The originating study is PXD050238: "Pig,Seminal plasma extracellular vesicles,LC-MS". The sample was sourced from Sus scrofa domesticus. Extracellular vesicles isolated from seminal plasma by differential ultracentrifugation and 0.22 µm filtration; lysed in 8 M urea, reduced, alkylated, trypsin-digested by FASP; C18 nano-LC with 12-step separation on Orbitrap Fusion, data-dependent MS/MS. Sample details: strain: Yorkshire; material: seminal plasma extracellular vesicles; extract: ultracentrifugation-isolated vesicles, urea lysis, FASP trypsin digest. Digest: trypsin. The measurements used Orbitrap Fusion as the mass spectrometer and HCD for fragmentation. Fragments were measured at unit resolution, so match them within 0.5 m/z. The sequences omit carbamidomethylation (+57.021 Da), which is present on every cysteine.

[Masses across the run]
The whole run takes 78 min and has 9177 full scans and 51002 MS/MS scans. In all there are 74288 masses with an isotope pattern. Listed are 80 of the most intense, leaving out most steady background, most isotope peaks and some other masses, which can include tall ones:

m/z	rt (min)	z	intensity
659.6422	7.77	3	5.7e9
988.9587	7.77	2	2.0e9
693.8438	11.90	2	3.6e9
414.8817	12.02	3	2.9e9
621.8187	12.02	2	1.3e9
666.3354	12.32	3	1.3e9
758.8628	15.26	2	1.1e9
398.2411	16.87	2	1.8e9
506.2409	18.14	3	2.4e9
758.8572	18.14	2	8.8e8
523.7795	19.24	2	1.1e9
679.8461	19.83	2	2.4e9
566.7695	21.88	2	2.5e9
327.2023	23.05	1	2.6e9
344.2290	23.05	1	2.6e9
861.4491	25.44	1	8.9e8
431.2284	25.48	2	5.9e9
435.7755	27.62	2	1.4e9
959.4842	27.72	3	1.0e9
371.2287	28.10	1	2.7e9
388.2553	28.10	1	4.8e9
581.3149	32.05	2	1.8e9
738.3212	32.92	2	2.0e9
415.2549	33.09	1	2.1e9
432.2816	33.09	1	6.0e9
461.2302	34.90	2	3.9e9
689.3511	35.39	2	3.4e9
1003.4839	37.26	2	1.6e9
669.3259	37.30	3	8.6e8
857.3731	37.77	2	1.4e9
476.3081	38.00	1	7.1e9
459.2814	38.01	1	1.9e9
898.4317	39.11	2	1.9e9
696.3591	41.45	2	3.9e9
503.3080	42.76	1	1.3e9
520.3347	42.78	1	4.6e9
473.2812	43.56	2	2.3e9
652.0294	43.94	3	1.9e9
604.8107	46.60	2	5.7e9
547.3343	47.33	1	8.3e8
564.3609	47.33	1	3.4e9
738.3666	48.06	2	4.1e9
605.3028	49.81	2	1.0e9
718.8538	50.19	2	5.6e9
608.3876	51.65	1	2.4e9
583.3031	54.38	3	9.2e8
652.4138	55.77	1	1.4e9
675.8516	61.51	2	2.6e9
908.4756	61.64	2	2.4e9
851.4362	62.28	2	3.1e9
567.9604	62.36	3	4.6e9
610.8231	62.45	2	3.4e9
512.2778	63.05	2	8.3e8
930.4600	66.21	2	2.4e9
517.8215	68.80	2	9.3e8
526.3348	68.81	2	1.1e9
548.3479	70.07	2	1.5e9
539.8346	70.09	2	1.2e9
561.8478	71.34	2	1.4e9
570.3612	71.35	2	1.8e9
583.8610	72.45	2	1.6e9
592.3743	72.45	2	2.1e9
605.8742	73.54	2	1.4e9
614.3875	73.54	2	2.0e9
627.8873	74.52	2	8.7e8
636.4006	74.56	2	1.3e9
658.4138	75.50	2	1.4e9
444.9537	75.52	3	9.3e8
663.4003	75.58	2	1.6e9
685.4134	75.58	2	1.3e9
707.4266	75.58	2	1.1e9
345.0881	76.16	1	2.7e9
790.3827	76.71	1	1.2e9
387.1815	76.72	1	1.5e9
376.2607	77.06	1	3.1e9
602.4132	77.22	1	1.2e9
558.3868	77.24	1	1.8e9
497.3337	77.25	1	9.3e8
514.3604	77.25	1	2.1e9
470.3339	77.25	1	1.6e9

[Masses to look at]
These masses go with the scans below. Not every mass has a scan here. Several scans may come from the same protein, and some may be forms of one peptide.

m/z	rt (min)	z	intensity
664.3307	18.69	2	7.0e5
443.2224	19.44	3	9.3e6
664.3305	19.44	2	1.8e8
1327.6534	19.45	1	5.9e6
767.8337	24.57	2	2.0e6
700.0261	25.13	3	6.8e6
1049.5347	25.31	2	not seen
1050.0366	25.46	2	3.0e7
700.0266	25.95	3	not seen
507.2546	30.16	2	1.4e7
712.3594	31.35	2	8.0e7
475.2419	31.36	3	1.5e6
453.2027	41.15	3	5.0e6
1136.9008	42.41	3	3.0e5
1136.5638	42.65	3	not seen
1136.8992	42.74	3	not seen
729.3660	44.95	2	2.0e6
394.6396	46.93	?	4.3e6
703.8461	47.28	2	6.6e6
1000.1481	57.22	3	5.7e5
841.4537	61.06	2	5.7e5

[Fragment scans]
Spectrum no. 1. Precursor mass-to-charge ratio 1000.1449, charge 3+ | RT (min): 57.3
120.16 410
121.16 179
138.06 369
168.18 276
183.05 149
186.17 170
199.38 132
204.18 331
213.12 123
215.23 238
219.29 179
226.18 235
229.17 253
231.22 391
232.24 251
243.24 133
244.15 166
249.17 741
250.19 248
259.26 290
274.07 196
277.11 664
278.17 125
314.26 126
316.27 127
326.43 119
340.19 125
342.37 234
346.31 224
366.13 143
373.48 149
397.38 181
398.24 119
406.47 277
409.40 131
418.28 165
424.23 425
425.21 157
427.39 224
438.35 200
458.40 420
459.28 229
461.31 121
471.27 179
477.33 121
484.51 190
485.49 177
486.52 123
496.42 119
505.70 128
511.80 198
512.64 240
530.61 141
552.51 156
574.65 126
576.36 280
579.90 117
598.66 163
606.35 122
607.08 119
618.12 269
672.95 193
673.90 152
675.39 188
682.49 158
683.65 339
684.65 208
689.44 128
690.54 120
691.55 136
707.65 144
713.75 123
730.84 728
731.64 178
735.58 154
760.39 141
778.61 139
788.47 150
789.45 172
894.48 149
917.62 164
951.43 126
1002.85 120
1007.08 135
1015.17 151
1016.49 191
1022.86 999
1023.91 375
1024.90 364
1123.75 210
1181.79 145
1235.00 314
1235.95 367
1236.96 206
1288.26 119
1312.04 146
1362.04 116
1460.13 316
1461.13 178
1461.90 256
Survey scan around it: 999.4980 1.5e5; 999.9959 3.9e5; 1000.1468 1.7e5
Labelled peaks:
- y4, 458.40
- y6 +PK, 683.65
- y9^2 +PN(deam)Q, 512.64
- y11 +PD, 1235.95
- y13^2 +PQ, 730.84
- y16^2 +VEV, 894.48
- y20^2, 1123.75
- y23^2 +VDD, 1288.26
- y24^2 +F, 1362.04
- b2 +EF, 277.11
- b3 +F, 424.23
- y2-17, 215.23
- b2-18, 259.26
- a2, 249.17
- y17^2 or b8-18, 951.43
- immonium F, 120.16
- b3 isotope, 425.21
- y11 isotope, 1236.96
Peptide call: EFFVDDSEEIVEVPQPDPN(deam)QPKPEGR
Posterior probability: 0.60
Lower-ranked matches: EFFVDDSEEIVEVPQPDPNQ(deam)PKPEGR (0.15); EFFVDDSEEIVEVPQ(deam)PDPNQPKPEGR (0.10); EFFVDDSEEIVEVPQPDPNQPKPEGR as its M+1 isotope (0.05)

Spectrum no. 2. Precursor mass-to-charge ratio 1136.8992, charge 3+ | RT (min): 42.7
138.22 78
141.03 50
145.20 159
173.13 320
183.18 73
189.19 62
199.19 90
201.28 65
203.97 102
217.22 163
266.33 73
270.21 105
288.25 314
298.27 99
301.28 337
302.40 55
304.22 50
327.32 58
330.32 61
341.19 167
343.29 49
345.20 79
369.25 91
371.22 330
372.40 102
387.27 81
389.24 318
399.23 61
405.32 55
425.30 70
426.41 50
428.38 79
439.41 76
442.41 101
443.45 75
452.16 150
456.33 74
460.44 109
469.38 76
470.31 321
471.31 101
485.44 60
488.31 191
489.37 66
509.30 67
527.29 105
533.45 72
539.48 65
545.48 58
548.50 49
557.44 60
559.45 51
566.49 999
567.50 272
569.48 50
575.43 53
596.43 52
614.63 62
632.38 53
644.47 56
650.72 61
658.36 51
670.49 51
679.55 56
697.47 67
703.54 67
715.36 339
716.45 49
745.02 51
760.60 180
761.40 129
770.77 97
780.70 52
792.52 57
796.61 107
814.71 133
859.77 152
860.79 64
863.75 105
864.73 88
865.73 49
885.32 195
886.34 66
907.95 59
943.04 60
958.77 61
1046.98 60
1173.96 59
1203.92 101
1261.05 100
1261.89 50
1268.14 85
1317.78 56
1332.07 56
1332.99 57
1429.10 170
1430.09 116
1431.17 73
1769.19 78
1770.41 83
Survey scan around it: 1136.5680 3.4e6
Labelled peaks:
- y3 +PGK, 301.28
- y5 +PA, 469.38
- y6 +P, 566.49
- y7 +H, 703.54
- y8 +G, 760.60
- y10 +VV, 958.77
- y18^2, 885.32
- y19^2 +D, 943.04
- b2 +TA, 173.13
- b3 +D, 288.25
- b4 +T, 389.24
- b5 +V, 488.31
- b6 +S, 575.43
- b7 +G, 632.38
- y6-18, 548.50
- b3-18, 270.21
- b4-18, 371.22
- b5-18, 470.31
- b6-18, 557.44
- a2, 145.20
- a5, 460.44
- b8-18 or y15^2, 715.36
- b5-18 isotope, 471.31
- b5 isotope, 489.37
- y6 isotope, 567.50
Peptide call: TADTVSGTVGTYRTLDPDQPASQ(deam)SVVGHPPAPGK as its M+1 isotope
Posterior probability: 0.60
Lower-ranked matches: TADTVSGTVGTYRTLDPDQ(deam)PASQSVVGHPPAPGK as its M+1 isotope (0.30)

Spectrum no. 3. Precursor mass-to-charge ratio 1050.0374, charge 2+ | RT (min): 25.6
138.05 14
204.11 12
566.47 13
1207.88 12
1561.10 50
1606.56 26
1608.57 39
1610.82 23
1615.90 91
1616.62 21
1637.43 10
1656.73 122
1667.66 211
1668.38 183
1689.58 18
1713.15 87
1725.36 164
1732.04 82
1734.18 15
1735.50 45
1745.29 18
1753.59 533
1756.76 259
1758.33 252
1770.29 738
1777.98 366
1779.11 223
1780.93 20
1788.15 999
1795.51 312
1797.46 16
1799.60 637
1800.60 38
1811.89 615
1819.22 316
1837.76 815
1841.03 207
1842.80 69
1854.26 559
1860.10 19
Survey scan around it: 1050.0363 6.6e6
Labelled peaks:
- y15, 1713.15
- y16 +G, 1770.29
- y17 +A, 1841.03
- b15, 1610.82
- b16 +G, 1667.66
- b17-18, 1777.98
- b17-18 isotope, 1779.11
Peptide call: QEAGHARLQAPPQPEGQQR as its M+1 isotope
Posterior probability: 0.25
Lower-ranked matches: TLDPDQPASQSVVGHPPAPGK as its M+1 isotope (0.10)

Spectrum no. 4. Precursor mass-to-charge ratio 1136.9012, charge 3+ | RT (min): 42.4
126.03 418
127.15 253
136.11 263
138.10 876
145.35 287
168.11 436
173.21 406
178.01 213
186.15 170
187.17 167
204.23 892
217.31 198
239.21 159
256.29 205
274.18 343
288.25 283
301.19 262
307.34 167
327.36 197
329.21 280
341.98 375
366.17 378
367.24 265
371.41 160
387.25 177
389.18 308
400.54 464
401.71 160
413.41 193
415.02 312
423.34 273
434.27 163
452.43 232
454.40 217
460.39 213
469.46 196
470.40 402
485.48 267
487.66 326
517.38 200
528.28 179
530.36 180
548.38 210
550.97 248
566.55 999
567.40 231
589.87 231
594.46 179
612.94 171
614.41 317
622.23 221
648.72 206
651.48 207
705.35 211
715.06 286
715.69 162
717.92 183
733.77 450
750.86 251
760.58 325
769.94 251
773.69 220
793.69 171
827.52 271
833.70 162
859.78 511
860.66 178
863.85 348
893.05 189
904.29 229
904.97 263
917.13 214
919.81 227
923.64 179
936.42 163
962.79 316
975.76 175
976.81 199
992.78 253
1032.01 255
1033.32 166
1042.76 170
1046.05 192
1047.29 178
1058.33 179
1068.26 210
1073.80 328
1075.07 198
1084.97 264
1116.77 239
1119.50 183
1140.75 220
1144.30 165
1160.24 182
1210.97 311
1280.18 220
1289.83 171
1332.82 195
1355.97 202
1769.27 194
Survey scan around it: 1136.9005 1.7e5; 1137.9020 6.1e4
Labelled peaks:
- y2 +GK, 204.23
- y3 +P, 301.19
- y5 +PA, 469.46
- y6 +P, 566.55
- y8 +GH, 760.58
- y14, 1332.82
- b2 +TA, 173.21
- b3 +D, 288.25
- b4 +T, 389.18
- y5-17, 452.43
- y6-18, 548.38
- b5-18, 470.40
- b7-18, 614.41
- b18-18^2, 917.13
- a5, 460.39
- y9 or y25^3, 859.78
- immonium Y, 136.11
- y6 isotope, 567.40
Peptide call: TADTVSGTVGTYRTLDPDQPASQ(deam)SVVGHPPAPGK as its M+1 isotope
Posterior probability: 0.45
Lower-ranked matches: TADTVSGTVGTYRTLDPDQ(deam)PASQSVVGHPPAPGK as its M+1 isotope (0.25); TADTVSGTVGTYRTLDPDQPASQSVVGHPPAPGK as its M+2 isotope (0.10)

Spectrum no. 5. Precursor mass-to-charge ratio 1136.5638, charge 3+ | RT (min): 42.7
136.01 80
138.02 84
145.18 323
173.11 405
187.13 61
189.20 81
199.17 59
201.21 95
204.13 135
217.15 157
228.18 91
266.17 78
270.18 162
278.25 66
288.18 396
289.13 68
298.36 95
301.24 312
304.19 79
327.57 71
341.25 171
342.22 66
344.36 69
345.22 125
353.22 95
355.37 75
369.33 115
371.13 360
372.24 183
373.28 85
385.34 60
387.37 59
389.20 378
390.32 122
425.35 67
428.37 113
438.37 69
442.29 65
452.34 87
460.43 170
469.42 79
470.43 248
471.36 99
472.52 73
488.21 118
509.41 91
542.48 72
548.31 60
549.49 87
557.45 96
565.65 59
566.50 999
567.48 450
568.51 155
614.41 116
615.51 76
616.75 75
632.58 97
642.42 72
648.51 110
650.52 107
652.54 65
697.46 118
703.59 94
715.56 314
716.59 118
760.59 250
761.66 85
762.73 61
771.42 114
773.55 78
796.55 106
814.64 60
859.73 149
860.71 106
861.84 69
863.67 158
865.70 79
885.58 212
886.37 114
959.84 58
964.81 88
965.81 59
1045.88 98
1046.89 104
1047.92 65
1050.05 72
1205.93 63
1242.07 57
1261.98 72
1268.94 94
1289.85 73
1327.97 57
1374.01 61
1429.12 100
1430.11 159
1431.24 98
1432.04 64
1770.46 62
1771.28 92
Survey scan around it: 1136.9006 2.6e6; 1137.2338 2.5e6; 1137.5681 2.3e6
Labelled peaks:
- y2 +GK, 204.13
- y3 +P, 301.24
- y4 +A, 372.24
- y5 +P, 469.42
- y6 +P, 566.50
- y7 +H, 703.59
- y8 +G, 760.59
- y15^2, 715.56
- y18^2 +PDQ, 885.58
- y21^2 +TLD, 1050.05
- b2 +TA, 173.11
- b3 +D, 288.18
- b4 +T, 389.20
- b5 +V, 488.21
- y5-17, 452.34
- y6-18, 548.31
- b3-18, 270.18
- b4-18, 371.13
- b7-18, 614.41
- a2, 145.18
- immonium Y, 136.01
- b4 isotope, 390.32
- y6 isotope, 567.48
- y8 isotope, 761.66
Peptide call: TADTVSGTVGTYRTLDPDQPASQ(deam)SVVGHPPAPGK
Posterior probability: 0.80
Lower-ranked matches: TADTVSGTVGTYRTLDPDQ(deam)PASQSVVGHPPAPGK (0.10)

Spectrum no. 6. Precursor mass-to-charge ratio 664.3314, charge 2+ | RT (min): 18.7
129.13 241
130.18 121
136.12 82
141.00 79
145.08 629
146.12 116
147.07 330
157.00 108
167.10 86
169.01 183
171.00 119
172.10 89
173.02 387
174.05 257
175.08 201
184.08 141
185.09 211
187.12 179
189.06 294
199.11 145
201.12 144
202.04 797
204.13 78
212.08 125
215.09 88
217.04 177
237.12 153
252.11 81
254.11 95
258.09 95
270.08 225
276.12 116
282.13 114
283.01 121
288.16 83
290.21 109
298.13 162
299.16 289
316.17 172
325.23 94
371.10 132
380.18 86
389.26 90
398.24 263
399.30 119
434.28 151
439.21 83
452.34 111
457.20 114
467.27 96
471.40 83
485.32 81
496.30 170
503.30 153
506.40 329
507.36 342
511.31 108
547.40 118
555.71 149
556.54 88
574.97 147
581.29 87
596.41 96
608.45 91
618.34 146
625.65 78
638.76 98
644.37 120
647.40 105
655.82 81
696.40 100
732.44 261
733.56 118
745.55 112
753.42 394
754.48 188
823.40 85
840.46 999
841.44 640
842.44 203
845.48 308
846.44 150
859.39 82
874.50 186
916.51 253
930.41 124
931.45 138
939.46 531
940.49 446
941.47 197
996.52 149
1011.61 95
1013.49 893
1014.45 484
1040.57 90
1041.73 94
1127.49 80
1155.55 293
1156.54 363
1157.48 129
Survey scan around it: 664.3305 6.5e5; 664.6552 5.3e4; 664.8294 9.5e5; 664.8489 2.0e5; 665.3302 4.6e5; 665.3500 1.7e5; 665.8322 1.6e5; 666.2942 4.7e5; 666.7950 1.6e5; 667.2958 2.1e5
Labelled peaks:
- y1 +R, 175.08
- y3 +TY, 439.21
- y4 +G, 496.30
- y6 +TV, 696.40
- y7 +G, 753.42
- y8 +S, 840.46
- y9 +V, 939.46
- y10 +T, 1040.57
- y11 +D, 1155.55
- b2 +TA, 173.02
- b3 +D, 288.16
- b4 +T, 389.26
- y8-17, 823.40
- b3-18, 270.08
- b4-18, 371.10
- a2, 145.08
- immonium Y, 136.12
- y7 isotope, 754.48
- y8 isotope, 841.44
Peptide call: TADTVSGTVGTYR
Posterior probability: 0.99

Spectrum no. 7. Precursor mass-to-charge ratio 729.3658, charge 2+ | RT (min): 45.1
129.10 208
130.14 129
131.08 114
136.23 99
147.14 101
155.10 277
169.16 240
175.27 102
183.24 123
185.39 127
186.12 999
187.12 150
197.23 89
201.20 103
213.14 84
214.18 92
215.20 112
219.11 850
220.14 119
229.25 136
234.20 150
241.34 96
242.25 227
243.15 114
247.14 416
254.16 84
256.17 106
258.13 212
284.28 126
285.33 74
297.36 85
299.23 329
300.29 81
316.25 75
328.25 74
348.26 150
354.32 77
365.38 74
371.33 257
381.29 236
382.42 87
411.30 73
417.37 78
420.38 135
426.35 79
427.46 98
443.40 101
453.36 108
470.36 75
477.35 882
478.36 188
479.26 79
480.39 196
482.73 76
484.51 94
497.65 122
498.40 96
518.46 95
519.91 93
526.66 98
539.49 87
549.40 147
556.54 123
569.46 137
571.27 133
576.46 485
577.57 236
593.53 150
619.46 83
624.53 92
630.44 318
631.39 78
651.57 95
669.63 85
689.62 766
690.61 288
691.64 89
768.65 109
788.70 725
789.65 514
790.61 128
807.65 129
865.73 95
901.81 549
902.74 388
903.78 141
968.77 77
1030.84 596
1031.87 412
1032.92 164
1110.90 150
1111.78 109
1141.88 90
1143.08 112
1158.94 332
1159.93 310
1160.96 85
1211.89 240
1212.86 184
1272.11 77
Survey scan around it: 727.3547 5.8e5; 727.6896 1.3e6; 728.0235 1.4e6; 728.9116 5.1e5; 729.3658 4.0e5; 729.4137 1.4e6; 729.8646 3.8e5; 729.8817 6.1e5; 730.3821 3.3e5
Labelled peaks:
- y1 +K, 147.14
- y2 +S, 234.20
- y3 +F, 381.29
- y4 +V, 480.39
- y5 +I, 593.53
- y7 +VD, 807.65
- b2 +M(ox)V, 247.14
- b3 +T, 348.26
- y1-18, 129.10
- b2-18, 229.25
- b4-18, 417.37
- a2, 219.11
- y3 isotope, 382.42
Peptide call: M(ox)VTSTDVDIVFSK
Posterior probability: 0.99

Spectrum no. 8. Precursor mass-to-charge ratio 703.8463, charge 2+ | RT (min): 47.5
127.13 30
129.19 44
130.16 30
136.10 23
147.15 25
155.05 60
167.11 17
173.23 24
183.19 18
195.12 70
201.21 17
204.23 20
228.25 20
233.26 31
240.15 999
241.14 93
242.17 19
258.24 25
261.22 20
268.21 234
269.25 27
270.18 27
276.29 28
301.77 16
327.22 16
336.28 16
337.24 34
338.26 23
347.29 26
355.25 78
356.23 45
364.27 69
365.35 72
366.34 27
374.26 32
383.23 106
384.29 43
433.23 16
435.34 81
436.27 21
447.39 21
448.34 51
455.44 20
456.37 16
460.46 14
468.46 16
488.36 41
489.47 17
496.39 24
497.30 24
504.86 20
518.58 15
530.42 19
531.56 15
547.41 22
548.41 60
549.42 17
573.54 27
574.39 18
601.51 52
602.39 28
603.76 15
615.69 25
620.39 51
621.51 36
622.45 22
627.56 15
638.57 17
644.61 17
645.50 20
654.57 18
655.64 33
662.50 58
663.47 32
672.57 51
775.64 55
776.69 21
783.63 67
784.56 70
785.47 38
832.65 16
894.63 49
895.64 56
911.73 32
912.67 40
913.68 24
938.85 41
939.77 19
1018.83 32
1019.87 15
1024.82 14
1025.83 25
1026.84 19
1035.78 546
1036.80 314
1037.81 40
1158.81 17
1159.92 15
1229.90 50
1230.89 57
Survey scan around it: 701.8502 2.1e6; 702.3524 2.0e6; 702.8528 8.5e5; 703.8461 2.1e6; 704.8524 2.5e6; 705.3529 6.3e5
Labelled peaks:
- y1 +K, 147.15
- y2 +E, 276.29
- y3 +A, 347.29
- y4 +T, 448.34
- y6 +GD, 620.39
- b4, 383.23
- b5 +L, 496.39
- y1-18, 129.19
- y2-18, 258.24
- b4-18, 365.35
- a2, 155.05
- a4, 355.25
- immonium Y, 136.10
Peptide call: (pyro)-QASLLQYGDTAEK
Posterior probability: 0.90

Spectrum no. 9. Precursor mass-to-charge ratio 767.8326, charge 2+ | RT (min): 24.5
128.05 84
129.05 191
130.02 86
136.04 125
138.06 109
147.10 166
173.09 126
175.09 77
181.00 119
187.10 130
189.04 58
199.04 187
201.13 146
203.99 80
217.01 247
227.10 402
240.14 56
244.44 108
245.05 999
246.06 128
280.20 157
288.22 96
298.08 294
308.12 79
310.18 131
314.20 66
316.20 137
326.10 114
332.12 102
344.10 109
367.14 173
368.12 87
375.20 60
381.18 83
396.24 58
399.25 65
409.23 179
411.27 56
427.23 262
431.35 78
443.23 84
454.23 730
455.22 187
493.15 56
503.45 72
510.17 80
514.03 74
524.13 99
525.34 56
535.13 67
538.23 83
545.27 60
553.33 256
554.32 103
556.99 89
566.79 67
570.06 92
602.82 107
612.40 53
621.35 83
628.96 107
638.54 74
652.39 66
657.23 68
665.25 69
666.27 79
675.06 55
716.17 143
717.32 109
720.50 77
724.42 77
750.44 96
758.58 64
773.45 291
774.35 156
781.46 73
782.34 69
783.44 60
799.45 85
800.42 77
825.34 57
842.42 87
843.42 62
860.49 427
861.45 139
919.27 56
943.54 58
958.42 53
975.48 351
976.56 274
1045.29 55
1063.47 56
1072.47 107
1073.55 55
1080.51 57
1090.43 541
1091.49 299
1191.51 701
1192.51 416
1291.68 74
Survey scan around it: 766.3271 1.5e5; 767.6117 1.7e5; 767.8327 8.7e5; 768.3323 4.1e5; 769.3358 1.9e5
Labelled peaks:
- y1 +K, 147.10
- y2 +Y, 310.18
- y3 +G, 367.14
- y4 +S, 454.23
- y5 +V, 553.33
- y7 +GY, 773.45
- y8 +S, 860.49
- y9 +N(deam), 975.48
- y10 +D, 1090.43
- y11 +T, 1191.51
- b2 +ED, 245.05
- b3 +V, 344.10
- y1-18, 129.05
- y8-18, 842.42
- y9-17, 958.42
- y10-18, 1072.47
- b2-18, 227.10
- b3-18, 326.10
- b4-18, 427.23
- b6-18, 657.23
- b10-18, 1063.47
- a2, 217.01
- a3, 316.20
- immonium Y, 136.04
- y4 isotope, 455.22
- y5 isotope, 554.32
- y7 isotope, 774.35
- y8 isotope, 861.45
- y9 isotope, 976.56
- y10-18 isotope, 1073.55
- y10 isotope, 1091.49
- y11 isotope, 1192.51
Peptide call: EDVTDN(deam)SGYVSGYK
Posterior probability: 0.90

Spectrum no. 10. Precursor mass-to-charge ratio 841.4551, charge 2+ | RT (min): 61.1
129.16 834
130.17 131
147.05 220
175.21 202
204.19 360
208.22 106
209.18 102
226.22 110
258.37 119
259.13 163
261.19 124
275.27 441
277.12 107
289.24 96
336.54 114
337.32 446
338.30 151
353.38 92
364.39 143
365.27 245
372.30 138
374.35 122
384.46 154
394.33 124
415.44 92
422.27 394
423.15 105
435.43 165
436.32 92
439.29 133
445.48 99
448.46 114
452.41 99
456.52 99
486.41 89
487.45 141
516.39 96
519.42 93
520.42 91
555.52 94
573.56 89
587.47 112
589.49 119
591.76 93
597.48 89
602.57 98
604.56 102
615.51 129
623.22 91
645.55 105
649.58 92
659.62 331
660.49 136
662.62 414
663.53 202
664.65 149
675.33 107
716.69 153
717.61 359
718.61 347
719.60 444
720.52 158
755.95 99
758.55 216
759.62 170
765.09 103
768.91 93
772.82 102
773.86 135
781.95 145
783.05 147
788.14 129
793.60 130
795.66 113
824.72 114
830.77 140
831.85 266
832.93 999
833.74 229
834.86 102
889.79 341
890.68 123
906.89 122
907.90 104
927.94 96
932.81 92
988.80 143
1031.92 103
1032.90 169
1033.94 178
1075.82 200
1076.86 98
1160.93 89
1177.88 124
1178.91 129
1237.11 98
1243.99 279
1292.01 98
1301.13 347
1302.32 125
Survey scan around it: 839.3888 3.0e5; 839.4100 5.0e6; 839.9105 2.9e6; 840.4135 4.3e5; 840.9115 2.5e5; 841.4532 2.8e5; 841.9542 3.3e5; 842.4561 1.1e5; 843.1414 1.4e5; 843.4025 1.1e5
Labelled peaks:
- y2 +GK, 204.19
- y3 +A, 275.27
- y4 +V, 374.35
- y5 +L, 487.45
- y6 +N(deam), 602.57
- y7 +G, 659.62
- y8 +V, 758.55
- y9 +M, 889.79
- y9^2, 445.48
- y10 +V, 988.80
- y11 +S, 1075.82
- y13 +PA, 1243.99
- y14 +G, 1301.13
- b2 +QP, 226.22
- b5 +GVG, 439.29
- b9, 793.60
- y3-17, 258.37
- b2-18, 208.22
- b4-18, 364.39
- b4-17, 365.27
- b6-17, 519.42
- b7-18, 589.49
- precursor-18^2, 832.93
- y7 isotope, 660.49
- y9 isotope, 890.68
- y11 isotope, 1076.86
- y14 isotope, 1302.32
Peptide call: QPGVGPASVMVGN(deam)LVAGK
Posterior probability: 0.98

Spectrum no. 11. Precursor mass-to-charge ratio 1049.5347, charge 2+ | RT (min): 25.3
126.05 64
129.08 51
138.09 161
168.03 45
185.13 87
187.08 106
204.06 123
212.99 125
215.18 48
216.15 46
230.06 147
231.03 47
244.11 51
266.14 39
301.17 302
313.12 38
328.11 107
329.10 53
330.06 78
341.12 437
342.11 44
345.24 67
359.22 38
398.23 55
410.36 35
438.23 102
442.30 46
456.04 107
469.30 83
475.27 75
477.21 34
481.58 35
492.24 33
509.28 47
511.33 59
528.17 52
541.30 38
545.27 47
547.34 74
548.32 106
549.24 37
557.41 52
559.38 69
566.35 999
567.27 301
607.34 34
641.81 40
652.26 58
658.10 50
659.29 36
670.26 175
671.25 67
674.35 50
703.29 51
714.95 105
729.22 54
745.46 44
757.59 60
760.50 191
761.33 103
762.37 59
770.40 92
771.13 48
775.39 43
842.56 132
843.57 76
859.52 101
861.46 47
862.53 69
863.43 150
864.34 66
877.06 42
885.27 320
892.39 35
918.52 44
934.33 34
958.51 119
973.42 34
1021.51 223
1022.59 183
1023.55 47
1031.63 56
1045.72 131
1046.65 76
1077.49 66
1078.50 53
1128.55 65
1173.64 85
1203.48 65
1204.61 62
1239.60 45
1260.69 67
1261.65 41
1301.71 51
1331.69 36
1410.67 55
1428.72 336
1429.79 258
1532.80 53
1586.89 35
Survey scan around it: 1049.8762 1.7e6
Labelled peaks:
- y2 +GK, 204.06
- y3 +P, 301.17
- y5 +PA, 469.30
- y6 +P, 566.35
- y7 +H, 703.29
- y8 +G, 760.50
- y9 +V, 859.52
- y10 +V, 958.51
- y11 +S, 1045.72
- y12 +Q, 1173.64
- y13 +S, 1260.69
- y14 +A, 1331.69
- y15 +P, 1428.72
- y15^2, 714.95
- y18^2 +PDQ, 885.27
- b2 +TL, 215.18
- b3 +D, 330.06
- b6 +PDQ, 670.26
- b12, 1239.60
- b15 +VGH, 1532.80
- y1-18, 129.08
- y6-18, 548.32
- y15-18, 1410.67
- b6-18, 652.26
- a2 or y2-17, 187.08
- y6 isotope, 567.27
- b6 isotope, 671.25
- y8 isotope, 761.33
- y11 isotope, 1046.65
- y13 isotope, 1261.65
- y15 isotope, 1429.79
Peptide call: TLDPDQPASQSVVGHPPAPGK
Posterior probability: 0.99

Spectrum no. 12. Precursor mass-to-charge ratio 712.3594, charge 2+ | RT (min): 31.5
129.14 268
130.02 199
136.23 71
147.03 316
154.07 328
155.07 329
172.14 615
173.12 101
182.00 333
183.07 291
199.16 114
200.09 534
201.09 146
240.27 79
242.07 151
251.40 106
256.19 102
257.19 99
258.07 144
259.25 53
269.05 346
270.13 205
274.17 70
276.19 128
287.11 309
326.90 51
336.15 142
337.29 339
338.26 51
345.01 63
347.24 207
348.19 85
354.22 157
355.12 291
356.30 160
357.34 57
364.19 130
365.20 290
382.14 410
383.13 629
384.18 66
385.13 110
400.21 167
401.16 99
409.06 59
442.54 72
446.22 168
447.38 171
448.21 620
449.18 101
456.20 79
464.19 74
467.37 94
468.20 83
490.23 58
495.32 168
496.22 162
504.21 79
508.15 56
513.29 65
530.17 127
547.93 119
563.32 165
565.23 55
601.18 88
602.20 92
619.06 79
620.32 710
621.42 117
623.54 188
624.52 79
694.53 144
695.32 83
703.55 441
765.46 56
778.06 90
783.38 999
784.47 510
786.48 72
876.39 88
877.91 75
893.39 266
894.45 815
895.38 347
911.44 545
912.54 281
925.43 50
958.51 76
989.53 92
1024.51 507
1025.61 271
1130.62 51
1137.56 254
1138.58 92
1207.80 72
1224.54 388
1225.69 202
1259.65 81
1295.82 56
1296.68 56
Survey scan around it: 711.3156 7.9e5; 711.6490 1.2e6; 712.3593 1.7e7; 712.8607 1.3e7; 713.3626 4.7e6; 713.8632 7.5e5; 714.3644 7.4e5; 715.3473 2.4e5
Against scan 8, the neutral mass is about 17.03 Da heavier. The peaks in common include that scan's y1, y2, y3, y4 and y6. Shifted by that mass: scan 8's b4 to 400.21, b5 to 513.29.
Labelled peaks:
- y1 +K, 147.03
- y2 +E, 276.19
- y3 +A, 347.24
- y4 +T, 448.21
- y5 +D, 563.32
- y6 +G, 620.32
- y7 +Y, 783.38
- y8 +Q, 911.44
- y8^2, 456.20
- y9 +L, 1024.51
- y10 +L, 1137.56
- y11 +S, 1224.54
- b2 +QA, 200.09
- b3 +S, 287.11
- b4 +L, 400.21
- b5 +L, 513.29
- y1-18, 129.14
- y7-18, 765.46
- y8-18, 893.39
- b2-18, 182.00
- b3-18, 269.05
- b4-18, 382.14
- b5-18, 495.32
- b7-18, 786.48
- b9-18, 958.51
- b11-18, 1130.62
- b12-18, 1259.65
- a2, 172.14
- b4-17 or y7-18^2, 383.13
- precursor-18^2, 703.55
- y4 isotope, 449.18
- y6 isotope, 621.42
- y7 isotope, 784.47
- y8 isotope, 912.54
- y9 isotope, 1025.61
- y10 isotope, 1138.58
- y11 isotope, 1225.69
Peptide call: QASLLQYGDTAEK
Posterior probability: 0.99

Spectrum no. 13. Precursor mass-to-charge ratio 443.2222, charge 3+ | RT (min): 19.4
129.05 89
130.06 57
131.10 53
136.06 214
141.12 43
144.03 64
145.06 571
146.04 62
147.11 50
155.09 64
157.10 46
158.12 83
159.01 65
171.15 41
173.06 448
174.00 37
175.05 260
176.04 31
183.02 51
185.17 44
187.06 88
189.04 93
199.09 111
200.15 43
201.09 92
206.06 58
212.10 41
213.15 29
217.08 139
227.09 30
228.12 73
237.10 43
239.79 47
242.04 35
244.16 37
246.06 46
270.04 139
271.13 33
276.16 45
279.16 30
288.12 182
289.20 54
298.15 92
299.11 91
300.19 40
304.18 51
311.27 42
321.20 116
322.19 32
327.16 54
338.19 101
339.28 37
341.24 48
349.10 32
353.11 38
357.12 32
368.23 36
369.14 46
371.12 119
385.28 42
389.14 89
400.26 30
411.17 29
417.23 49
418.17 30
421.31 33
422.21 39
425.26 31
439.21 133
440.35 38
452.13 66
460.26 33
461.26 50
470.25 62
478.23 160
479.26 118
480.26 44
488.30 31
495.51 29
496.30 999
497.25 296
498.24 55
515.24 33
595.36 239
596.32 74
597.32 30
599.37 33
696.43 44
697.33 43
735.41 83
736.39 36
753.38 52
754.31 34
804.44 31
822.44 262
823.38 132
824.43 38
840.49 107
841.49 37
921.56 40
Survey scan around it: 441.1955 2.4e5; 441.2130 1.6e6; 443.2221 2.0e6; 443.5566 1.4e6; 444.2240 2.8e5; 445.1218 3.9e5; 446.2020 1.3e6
The same neutral mass as scan 6, at another charge. Shared peaks include scan 6's b3, b4, y1, y3, y4, y6, y7 and y8.
Labelled peaks:
- y1 +R, 175.05
- y2 +Y, 338.19
- y3 +T, 439.21
- y4 +G, 496.30
- y5 +V, 595.36
- y5^2, 298.15
- y6 +T, 696.43
- y7 +G, 753.38
- y8 +S, 840.49
- b2 +TA, 173.06
- b3 +D, 288.12
- b4 +T, 389.14
- b5 +V, 488.30
- y1-17, 158.12
- y2-17, 321.20
- y4-18, 478.23
- y7-18, 735.41
- y8-18, 822.44
- b2-18, 155.09
- b3-18, 270.04
- b4-18, 371.12
- a2, 145.06
- immonium Y, 136.06
- y3 isotope, 440.35
- y4 isotope, 497.25
- y5 isotope, 596.32
- y8-18 isotope, 823.38
- y8 isotope, 841.49
Peptide call: TADTVSGTVGTYR
Posterior probability: 0.99

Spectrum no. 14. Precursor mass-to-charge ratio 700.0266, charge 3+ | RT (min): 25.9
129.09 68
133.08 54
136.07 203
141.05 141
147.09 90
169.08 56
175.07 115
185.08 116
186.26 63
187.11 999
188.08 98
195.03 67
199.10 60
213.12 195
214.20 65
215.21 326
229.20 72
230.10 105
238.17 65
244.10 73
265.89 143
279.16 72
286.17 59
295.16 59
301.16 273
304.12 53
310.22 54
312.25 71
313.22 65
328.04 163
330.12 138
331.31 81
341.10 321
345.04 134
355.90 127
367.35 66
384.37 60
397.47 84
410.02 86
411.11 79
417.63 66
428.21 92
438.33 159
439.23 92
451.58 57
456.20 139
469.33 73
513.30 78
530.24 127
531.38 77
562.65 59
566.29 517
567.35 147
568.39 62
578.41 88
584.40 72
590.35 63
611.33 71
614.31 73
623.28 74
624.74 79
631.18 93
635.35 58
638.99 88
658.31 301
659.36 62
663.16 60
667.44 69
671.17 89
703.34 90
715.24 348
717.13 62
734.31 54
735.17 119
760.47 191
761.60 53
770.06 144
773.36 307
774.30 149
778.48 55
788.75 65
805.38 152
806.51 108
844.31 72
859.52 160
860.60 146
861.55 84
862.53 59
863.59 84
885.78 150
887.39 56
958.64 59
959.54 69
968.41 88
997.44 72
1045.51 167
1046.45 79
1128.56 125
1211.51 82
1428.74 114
Same neutral mass as scan 11, in a different charge state. The peaks in common include that scan's y6, y7, y8, y9, y10, y11, y15 and y15^2.
Labelled peaks:
- y1 +K, 147.09
- y3 +PG, 301.16
- y5 +PA, 469.33
- y6 +P, 566.29
- y7 +H, 703.34
- y8 +G, 760.47
- y9 +V, 859.52
- y10 +V, 958.64
- y11 +S, 1045.51
- y13^2 +SQ, 631.18
- y15 +PA, 1428.74
- y15^2, 715.24
- b2 +TL, 215.21
- b3 +D, 330.12
- y1-18, 129.09
- y12-18^2, 578.41
- y16-18^2, 770.06
- b12-18^2, 611.33
- a2, 187.11
- y6 isotope, 567.35
- y8 isotope, 761.60
- y11 isotope, 1046.45
Peptide call: TLDPDQPASQSVVGHPPAPGK
Posterior probability: 0.99

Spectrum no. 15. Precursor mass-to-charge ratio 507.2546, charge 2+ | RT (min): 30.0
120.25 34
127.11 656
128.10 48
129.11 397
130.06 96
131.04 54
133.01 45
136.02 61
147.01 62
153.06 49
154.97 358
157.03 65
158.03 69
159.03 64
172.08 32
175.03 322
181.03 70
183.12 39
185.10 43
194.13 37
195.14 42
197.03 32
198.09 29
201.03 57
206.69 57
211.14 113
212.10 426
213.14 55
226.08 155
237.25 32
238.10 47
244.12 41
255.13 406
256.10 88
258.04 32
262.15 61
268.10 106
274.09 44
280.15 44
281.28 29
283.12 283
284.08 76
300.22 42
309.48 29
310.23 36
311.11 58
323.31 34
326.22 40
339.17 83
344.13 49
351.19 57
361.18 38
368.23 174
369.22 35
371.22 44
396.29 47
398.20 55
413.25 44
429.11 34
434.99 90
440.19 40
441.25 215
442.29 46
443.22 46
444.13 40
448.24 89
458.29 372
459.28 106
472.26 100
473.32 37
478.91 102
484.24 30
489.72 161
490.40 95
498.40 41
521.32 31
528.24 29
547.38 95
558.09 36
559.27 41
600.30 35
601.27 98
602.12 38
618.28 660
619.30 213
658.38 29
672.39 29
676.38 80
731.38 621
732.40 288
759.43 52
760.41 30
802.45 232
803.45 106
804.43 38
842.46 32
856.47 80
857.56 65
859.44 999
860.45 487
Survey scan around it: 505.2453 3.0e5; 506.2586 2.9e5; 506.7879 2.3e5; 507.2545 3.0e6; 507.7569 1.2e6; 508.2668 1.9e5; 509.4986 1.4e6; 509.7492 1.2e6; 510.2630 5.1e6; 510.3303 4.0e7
Labelled peaks:
- y1 +R, 175.03
- y2 +W, 361.18
- y3 +P, 458.29
- y4 +C, 618.28
- y5 +I, 731.38
- y6 +A, 802.45
- y7 +G, 859.44
- y8^2 +P, 478.91
- b2 +GP, 154.97
- b3 +G, 212.10
- b4 +A, 283.12
- b5 +I, 396.29
- y2-17, 344.13
- y3-17, 441.25
- y4-17, 601.27
- b3-18, 194.13
- a2, 127.11
- a5, 368.23
- y3-17 isotope, 442.29
- y3 isotope, 459.28
- y4-17 isotope, 602.12
- y4 isotope, 619.30
- y5 isotope, 732.40
- y6 isotope, 803.45
- y7 isotope, 860.45
Peptide call: GPGAICPWR
Posterior probability: 0.99

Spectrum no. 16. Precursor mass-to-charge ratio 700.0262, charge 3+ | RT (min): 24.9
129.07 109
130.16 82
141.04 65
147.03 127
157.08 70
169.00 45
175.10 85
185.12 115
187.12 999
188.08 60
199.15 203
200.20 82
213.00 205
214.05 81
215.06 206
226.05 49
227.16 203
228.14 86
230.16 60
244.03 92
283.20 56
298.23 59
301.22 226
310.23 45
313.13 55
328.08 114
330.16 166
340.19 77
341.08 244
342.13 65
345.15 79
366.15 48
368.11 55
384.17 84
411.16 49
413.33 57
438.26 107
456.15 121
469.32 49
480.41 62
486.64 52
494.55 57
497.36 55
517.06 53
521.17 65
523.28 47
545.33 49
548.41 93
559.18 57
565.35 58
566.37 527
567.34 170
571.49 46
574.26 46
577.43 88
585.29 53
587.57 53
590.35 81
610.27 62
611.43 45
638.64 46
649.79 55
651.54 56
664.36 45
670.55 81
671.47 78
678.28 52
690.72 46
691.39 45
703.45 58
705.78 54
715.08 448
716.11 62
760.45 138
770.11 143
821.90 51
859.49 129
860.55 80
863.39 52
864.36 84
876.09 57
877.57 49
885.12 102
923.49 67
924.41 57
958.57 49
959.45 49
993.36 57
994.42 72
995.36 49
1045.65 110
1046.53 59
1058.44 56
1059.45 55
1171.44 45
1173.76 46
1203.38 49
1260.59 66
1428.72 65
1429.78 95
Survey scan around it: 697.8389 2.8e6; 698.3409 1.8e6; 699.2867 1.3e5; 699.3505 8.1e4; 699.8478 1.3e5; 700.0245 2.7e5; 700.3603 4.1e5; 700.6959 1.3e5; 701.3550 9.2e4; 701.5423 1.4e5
The same precursor as scan 14. Recurring here: that scan's y6, y7, y8, y9, y10, y11, y15 and y15^2.
Labelled peaks:
- y1 +K, 147.03
- y3 +PG, 301.22
- y5 +PA, 469.32
- y6 +P, 566.37
- y7 +H, 703.45
- y8 +G, 760.45
- y9 +V, 859.49
- y10 +V, 958.57
- y11 +S, 1045.65
- y11^2, 523.28
- y12 +Q, 1173.76
- y12^2, 587.57
- y13 +S, 1260.59
- y15 +PA, 1428.72
- y15^2, 715.08
- y18^2 +PDQ, 885.12
- y18^3, 590.35
- b2 +TL, 215.06
- b3 +D, 330.16
- b7^2, 384.17
- b17^2, 864.36
- y1-18, 129.07
- y3-18, 283.20
- y6-18, 548.41
- y16-18^2, 770.11
- a2, 187.12
- y6 isotope, 567.34
- y9 isotope, 860.55
- y11 isotope, 1046.53
Peptide call: TLDPDQPASQSVVGHPPAPGK
Posterior probability: 0.95

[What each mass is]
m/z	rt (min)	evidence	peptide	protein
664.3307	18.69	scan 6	TADTVSGTVGTYR	Solute carrier family 46 member 2 (A0A8D0ZDB4)
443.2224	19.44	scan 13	TADTVSGTVGTYR	Solute carrier family 46 member 2 (A0A8D0ZDB4)
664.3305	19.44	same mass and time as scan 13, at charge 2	TADTVSGTVGTYR	Solute carrier family 46 member 2 (A0A8D0ZDB4)
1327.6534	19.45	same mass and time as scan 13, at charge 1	TADTVSGTVGTYR	Solute carrier family 46 member 2 (A0A8D0ZDB4)
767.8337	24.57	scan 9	EDVTDN(deam)SGYVSGYK	TPPP2
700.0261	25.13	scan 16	TLDPDQPASQSVVGHPPAPGK	Solute carrier family 46 member 2 (A0A8D0ZDB4)
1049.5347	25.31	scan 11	TLDPDQPASQSVVGHPPAPGK	Solute carrier family 46 member 2 (A0A8D0ZDB4)
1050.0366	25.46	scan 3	QEAGHARLQAPPQPEGQQR as its M+1 isotope (only a guess)	-
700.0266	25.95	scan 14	TLDPDQPASQSVVGHPPAPGK	Solute carrier family 46 member 2 (A0A8D0ZDB4)
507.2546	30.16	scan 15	GPGAICPWR	Solute carrier family 46 member 2 (A0A8D0ZDB4)
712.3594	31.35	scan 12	QASLLQYGDTAEK	Solute carrier family 46 member 2 (A0A8D0ZDB4)
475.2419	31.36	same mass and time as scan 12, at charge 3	QASLLQYGDTAEK	Solute carrier family 46 member 2 (A0A8D0ZDB4)
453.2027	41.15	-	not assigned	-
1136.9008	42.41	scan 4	TADTVSGTVGTYRTLDPDQPASQ(deam)SVVGHPPAPGK as its M+1 isotope (uncertain)	Solute carrier family 46 member 2 (A0A8D0ZDB4)
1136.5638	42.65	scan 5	TADTVSGTVGTYRTLDPDQPASQ(deam)SVVGHPPAPGK (site uncertain)	Solute carrier family 46 member 2 (A0A8D0ZDB4)
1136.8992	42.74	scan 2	TADTVSGTVGTYRTLDPDQPASQ(deam)SVVGHPPAPGK as its M+1 isotope (uncertain)	Solute carrier family 46 member 2 (A0A8D0ZDB4)
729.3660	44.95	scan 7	M(ox)VTSTDVDIVFSK	TPPP2
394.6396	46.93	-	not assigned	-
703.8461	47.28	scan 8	(pyro)-QASLLQYGDTAEK	Solute carrier family 46 member 2 (A0A8D0ZDB4)
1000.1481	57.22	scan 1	EFFVDDSEEIVEVPQPDPN(deam)QPKPEGR (modification uncertain)	DIP2B
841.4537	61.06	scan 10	QPGVGPASVMVGN(deam)LVAGK	DIP2B

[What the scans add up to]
- Scans 1 and 10: 2 peptides of Disco-interacting protein 2-like B (DIP2B, A0A0B8RTS1). These scans cover residues 294-319 and 949-966 of its 1576 residues.
- Scans 2, 4, 5, 6, 8, 11, 12, 13, 14, 15 and 16: 5 peptides of Solute carrier family 46 member 2 (A0A8D0ZDB4). These scans cover residues 2-10, 239-272 and 460-472 of its 472 residues.
- Scans 7 and 9: 2 peptides of Tubulin polymerization promoting protein family member 2 (TPPP2, A0A8D0QLY7). These scans cover residues 44-56 and 147-160 of its 171 residues.